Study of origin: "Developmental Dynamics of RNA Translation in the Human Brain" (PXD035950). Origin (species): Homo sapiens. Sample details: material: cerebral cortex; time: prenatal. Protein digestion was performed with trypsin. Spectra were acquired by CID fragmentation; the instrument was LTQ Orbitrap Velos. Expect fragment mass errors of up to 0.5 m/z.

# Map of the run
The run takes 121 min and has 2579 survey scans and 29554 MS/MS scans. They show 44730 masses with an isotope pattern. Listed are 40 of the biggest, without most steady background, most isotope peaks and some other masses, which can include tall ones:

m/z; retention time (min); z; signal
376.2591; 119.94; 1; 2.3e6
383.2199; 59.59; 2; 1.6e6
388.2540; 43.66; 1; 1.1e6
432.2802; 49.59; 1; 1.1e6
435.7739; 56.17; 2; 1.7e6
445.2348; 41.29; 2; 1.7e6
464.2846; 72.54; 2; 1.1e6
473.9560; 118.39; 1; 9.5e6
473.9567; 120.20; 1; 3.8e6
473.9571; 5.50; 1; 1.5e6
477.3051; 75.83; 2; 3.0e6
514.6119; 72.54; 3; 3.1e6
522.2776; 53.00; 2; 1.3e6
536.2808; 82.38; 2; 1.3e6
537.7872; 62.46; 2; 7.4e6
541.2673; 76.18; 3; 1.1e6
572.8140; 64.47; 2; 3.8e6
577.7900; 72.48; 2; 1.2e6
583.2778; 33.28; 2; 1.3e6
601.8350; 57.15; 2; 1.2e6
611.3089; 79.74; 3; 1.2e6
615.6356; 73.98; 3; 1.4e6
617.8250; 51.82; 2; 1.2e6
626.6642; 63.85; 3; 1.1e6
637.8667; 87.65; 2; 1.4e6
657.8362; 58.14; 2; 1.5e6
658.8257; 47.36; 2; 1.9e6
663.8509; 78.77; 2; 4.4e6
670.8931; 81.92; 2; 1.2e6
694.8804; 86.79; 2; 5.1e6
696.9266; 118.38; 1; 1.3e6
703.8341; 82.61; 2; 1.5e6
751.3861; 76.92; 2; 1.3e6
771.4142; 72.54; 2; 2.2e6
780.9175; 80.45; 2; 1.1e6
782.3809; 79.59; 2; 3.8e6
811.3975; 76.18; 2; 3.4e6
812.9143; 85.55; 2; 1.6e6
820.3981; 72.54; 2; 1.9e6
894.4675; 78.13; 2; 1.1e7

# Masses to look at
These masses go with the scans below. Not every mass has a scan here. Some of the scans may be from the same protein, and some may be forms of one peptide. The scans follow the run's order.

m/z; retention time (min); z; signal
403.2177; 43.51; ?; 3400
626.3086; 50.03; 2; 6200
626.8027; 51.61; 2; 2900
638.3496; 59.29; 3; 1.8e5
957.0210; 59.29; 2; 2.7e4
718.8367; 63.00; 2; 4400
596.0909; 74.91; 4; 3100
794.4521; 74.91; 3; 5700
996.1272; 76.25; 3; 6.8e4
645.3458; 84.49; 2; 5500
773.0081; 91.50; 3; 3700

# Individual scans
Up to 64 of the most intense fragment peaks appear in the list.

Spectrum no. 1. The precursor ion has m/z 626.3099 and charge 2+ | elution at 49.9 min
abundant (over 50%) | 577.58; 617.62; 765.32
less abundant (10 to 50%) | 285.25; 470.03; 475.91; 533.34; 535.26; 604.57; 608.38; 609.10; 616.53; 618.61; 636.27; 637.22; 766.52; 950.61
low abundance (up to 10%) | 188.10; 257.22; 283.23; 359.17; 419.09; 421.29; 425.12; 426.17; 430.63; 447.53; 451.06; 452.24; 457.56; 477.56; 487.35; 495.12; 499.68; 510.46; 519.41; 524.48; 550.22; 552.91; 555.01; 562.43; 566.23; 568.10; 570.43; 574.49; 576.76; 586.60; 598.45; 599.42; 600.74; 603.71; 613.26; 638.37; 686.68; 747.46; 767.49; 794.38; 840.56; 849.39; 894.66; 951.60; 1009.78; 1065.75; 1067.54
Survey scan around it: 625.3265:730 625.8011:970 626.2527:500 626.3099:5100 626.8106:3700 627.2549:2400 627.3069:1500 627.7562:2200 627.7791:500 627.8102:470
Top candidate: WDGKETNFVR, high, 99%
Source protein: Fatty acid-binding protein, brain (FABP7, O15540)
Peak identities: 257.22 y2-NH3; 359.17 b3; 421.29 y3; 470.03 b4-NH3; 475.91 y8++; 533.34 y9++; 535.26 y4; 617.62 precursor-H2O++; 636.27 y5; 765.32 y6; 950.61 y8; 951.60 y8 isotope

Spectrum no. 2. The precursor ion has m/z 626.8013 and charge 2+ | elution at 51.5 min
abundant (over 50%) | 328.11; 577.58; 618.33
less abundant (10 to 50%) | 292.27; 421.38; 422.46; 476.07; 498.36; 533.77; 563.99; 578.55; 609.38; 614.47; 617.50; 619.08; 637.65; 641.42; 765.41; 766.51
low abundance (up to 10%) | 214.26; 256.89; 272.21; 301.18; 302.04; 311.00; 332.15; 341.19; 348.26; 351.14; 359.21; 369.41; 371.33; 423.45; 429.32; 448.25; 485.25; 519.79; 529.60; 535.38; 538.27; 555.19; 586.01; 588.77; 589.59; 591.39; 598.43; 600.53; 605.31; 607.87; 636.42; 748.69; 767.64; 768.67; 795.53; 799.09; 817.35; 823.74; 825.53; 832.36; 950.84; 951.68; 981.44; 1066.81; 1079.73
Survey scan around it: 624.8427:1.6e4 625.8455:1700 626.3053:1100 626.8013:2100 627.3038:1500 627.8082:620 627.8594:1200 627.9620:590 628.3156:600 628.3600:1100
Relative to scan 1, this peptide measures about 0.98 Da heavier. Recurring here: that scan's b3, y3 and y9++.
Top candidate: WDGKETN[Deamidated]FVR, medium, 65% or anything else, very low, 35%
Source protein: Fatty acid-binding protein, brain (FABP7, O15540), if the peptide is right
Peak identities: 341.19 b3-H2O; 359.21 b3; 421.38 y3; 533.77 y9++; 598.43 b5-H2O; 637.65 y5; 766.51 y6; 767.64 y6 isotope; 832.36 b7; 951.68 y8; 1066.81 y9

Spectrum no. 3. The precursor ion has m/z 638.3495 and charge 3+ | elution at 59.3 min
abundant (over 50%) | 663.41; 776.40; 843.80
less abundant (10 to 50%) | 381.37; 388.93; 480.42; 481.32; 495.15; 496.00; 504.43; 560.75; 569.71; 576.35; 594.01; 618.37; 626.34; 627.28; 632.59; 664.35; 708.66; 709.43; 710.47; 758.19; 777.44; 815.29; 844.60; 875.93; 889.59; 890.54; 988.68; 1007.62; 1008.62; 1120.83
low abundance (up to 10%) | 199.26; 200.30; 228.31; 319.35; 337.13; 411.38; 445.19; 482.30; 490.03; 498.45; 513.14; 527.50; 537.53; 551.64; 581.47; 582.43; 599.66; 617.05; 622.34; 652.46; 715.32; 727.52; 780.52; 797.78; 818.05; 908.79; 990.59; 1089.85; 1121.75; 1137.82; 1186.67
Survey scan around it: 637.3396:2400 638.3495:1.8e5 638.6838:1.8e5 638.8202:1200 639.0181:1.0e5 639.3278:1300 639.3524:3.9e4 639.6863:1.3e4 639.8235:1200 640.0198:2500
Top candidate: QVGNVTKPTVIISQEGDK, high, 99%
Source protein: Fatty acid-binding protein, brain (FABP7, O15540)
Peak identities: 228.31 b2; 319.35 y3; 381.37 b4-H2O; 388.93 y7++; 480.42 b5-H2O; 481.32 b5-NH3; 482.30 b5-NH3 isotope; 495.15 y9++; 498.45 b5; 513.14 b10++; 569.71 b11++; 576.35 y5; 581.47 b6-H2O; 594.01 y11++; 617.05 b12-H2O++; 626.34 b12++; 632.59 precursor-H2O+++; 663.41 y6; 664.35 y6 isotope; 708.66 y13++; 727.52 b7; 758.19 y14++; 776.40 y7; 777.44 y7 isotope; 815.29 y15++; 843.80 y16++; 889.59 y8; 890.54 y8 isotope; 988.68 y9; 1137.82 b11; 1186.67 y11

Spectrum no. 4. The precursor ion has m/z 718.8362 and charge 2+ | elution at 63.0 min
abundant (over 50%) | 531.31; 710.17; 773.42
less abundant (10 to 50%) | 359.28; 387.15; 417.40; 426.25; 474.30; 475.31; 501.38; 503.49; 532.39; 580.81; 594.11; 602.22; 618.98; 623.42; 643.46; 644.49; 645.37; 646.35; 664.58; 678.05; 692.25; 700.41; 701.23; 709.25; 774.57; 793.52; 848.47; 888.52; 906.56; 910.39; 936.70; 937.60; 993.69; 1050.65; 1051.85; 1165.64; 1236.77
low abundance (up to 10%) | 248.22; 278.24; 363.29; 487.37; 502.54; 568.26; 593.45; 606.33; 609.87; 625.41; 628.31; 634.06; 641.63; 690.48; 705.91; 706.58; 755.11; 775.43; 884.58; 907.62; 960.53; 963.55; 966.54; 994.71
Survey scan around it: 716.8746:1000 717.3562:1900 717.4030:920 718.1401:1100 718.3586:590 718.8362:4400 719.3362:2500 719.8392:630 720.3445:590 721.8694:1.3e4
Top candidate: AEADGGYELGDLAR, high, 99%
Source protein: Phospholipid phosphatase-related protein type 3 (PLPPR3, Q6T4P5)
Peak identities: 359.28 y3 or a4; 387.15 b4; 426.25 b5-H2O; 474.30 y4; 501.38 b6; 531.31 y5; 532.39 y5 isotope; 618.98 y12++; 644.49 y6; 645.37 y6 isotope; 710.17 precursor-H2O++; 773.42 y7; 774.57 y7 isotope; 793.52 b8; 888.52 b9-H2O; 906.56 b9; 907.62 b9 isotope; 936.70 y8; 937.60 y8 isotope; 963.55 b10; 993.69 y9; 994.71 y9 isotope; 1050.65 y10; 1051.85 y10 isotope; 1165.64 y11; 1236.77 y12

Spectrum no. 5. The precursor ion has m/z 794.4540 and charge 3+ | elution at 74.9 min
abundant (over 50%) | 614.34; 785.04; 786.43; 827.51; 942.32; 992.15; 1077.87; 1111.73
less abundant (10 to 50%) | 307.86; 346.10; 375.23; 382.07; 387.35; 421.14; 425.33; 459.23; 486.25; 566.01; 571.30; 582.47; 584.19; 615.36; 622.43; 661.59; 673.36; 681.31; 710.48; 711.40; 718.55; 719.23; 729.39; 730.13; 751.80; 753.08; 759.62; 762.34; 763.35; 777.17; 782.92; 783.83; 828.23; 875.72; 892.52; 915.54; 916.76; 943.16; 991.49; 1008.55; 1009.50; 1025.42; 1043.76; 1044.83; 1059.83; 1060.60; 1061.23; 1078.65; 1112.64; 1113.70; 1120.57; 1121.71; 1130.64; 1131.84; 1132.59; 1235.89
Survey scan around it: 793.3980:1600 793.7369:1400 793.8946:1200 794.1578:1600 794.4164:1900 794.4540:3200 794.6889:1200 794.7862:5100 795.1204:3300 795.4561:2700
Top candidate: QVGN[Deamidated]VTKPTVIISQEGDKVVIR, fairly high, 90%
Source protein: Fatty acid-binding protein, brain (FABP7, O15540)
Peak identities: 307.86 y5++; 382.07 b4-H2O; 387.35 y3; 486.25 y4; 566.01 y10++; 614.34 y5; 615.36 y5 isotope; 622.43 y11++; 711.40 y6-H2O or b7-NH3; 729.39 y6; 786.43 y7; 827.51 y15++; 915.54 y8; 942.32 y17++; 991.49 y18++; 1025.42 b10; 1077.87 y20++; 1120.57 b11-H2O; 1130.64 y10; 1131.84 y10 isotope

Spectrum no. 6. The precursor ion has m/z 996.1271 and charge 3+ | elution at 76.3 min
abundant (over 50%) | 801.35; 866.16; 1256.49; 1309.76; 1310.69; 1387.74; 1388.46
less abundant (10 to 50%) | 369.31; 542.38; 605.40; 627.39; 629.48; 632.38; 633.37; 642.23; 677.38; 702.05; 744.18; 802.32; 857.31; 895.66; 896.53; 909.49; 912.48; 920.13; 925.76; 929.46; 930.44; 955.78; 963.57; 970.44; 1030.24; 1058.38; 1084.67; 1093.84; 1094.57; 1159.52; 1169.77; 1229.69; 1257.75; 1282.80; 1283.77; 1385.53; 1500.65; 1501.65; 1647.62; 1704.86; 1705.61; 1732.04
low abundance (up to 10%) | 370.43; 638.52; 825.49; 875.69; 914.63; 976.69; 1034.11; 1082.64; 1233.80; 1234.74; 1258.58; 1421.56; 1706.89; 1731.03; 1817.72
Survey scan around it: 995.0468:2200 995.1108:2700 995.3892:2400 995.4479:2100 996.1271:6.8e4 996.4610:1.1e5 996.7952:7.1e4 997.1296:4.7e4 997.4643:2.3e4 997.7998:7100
Top candidate: AAEKQVPGGGGGGGSGGGGGSGGGGSGGGRGAGGEENK isolated at M+1, very low, 35% or anything else, medium, 65%
Peak identities: 627.39 b6; 633.37 y6; 866.16 b35+++; 895.66 b10; 896.53 b10 isotope; 1229.69 y33++; 1385.53 y17-H2O

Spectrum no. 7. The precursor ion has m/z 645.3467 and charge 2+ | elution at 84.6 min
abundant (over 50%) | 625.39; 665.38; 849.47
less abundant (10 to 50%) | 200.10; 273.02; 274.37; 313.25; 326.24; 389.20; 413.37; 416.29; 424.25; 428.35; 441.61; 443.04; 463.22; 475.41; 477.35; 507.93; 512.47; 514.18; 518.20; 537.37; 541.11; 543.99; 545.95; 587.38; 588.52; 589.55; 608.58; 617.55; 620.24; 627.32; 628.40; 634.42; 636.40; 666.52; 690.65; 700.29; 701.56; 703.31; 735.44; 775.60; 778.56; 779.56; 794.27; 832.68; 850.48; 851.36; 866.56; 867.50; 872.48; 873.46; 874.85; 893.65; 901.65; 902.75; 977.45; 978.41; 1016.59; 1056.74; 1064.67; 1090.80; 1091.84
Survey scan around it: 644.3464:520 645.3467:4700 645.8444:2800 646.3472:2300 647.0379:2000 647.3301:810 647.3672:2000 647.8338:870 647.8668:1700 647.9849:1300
Top candidate: AQLQALFEDVR, high, 99%
Source protein: Coiled-coil domain-containing protein 184 (CCDC184, Q52MB2)
Peak identities: 200.10 b2; 274.37 y2; 313.25 b3; 389.20 y3; 413.37 a4; 424.25 b4-NH3; 512.47 b5; 518.20 y4; 545.95 y9++; 625.39 b6; 636.40 precursor-H2O++; 665.38 y5; 666.52 y5 isotope; 778.56 y6; 779.56 y6 isotope; 849.47 y7; 850.48 y7 isotope; 901.65 b8; 977.45 y8; 978.41 y8 isotope; 1016.59 b9; 1090.80 y9; 1091.84 y9 isotope

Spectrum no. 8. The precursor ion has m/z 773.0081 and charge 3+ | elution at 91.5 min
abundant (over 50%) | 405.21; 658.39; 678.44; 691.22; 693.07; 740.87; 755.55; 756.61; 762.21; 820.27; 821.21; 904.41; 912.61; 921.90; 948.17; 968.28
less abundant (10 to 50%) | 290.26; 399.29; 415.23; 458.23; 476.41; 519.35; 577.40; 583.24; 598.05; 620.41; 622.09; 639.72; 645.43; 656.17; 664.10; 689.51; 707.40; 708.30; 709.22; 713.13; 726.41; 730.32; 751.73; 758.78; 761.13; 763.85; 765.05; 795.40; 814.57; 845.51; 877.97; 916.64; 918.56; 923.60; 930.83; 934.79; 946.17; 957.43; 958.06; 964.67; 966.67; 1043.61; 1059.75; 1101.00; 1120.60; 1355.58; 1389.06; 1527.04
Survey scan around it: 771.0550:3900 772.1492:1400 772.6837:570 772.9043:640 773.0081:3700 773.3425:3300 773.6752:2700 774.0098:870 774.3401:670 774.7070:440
Top candidate: NTEISFQLGEEFDETTADDR, high, 99%
Source protein: Fatty acid-binding protein, brain (FABP7, O15540)
Peak identities: 290.26 y2; 405.21 y3; 458.23 b4; 476.41 y4; 577.40 y5; 664.10 y11++; 678.44 y6; 689.51 b12-H2O++; 693.07 y12++; 820.27 b14++ or b7; 912.61 b16-H2O++; 930.83 y16++; 948.17 b17-H2O++

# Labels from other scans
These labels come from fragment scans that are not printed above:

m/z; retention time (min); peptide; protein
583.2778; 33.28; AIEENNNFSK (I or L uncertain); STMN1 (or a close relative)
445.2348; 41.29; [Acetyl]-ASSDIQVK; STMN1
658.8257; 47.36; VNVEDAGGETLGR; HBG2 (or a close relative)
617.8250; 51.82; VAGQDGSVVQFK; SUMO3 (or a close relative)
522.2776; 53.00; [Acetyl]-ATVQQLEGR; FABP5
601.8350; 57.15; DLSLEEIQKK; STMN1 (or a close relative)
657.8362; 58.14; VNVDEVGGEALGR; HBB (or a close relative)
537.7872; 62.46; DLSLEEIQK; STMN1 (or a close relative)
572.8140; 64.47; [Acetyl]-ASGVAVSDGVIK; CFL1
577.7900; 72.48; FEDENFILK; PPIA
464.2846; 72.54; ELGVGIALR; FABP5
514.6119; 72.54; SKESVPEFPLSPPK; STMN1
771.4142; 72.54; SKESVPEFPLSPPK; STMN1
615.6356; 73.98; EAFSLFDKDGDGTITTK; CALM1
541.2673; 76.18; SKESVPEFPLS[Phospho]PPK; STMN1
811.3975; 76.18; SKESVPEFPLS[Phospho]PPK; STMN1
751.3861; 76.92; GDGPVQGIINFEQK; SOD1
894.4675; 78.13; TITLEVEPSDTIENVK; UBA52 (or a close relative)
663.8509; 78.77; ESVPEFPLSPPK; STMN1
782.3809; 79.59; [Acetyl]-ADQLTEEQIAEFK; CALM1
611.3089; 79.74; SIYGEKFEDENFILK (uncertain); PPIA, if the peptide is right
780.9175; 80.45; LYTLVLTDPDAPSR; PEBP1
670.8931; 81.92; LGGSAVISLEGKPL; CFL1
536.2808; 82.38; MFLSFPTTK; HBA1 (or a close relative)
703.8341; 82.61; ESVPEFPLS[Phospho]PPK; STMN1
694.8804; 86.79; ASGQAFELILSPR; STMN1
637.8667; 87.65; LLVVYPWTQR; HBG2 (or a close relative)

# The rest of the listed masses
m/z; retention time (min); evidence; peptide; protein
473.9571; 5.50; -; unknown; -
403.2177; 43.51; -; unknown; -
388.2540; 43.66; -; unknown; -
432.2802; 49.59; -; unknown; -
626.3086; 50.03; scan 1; WDGKETNFVR; FABP7
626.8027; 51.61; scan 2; WDGKETN[Deamidated]FVR (uncertain); FABP7, if the peptide is right
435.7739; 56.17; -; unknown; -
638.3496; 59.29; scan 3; QVGNVTKPTVIISQEGDK; FABP7
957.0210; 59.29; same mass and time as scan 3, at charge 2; QVGNVTKPTVIISQEGDK; FABP7
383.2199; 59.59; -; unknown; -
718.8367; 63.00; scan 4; AEADGGYELGDLAR; PLPPR3
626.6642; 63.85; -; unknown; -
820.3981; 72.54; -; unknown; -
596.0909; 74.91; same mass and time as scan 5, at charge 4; QVGN[Deamidated]VTKPTVIISQEGDKVVIR; FABP7
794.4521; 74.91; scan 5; QVGN[Deamidated]VTKPTVIISQEGDKVVIR; FABP7
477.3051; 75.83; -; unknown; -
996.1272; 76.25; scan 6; AAEKQVPGGGGGGGSGGGGGSGGGGSGGGRGAGGEENK isolated at M+1 (only a guess); -
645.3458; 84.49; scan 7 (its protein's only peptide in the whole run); AQLQALFEDVR; CCDC184 (rests on one peptide)
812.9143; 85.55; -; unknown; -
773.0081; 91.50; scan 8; NTEISFQLGEEFDETTADDR; FABP7
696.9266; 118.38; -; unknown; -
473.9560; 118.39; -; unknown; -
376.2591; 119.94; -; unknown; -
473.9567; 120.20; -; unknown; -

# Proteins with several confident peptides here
- Scans 1, 3, 5 and 8: 4 peptides of Fatty acid-binding protein, brain (FABP7, O15540). These scans cover residues 32-53, 60-79 and 98-107 of its 132 residues. Scan 2 may belong here too.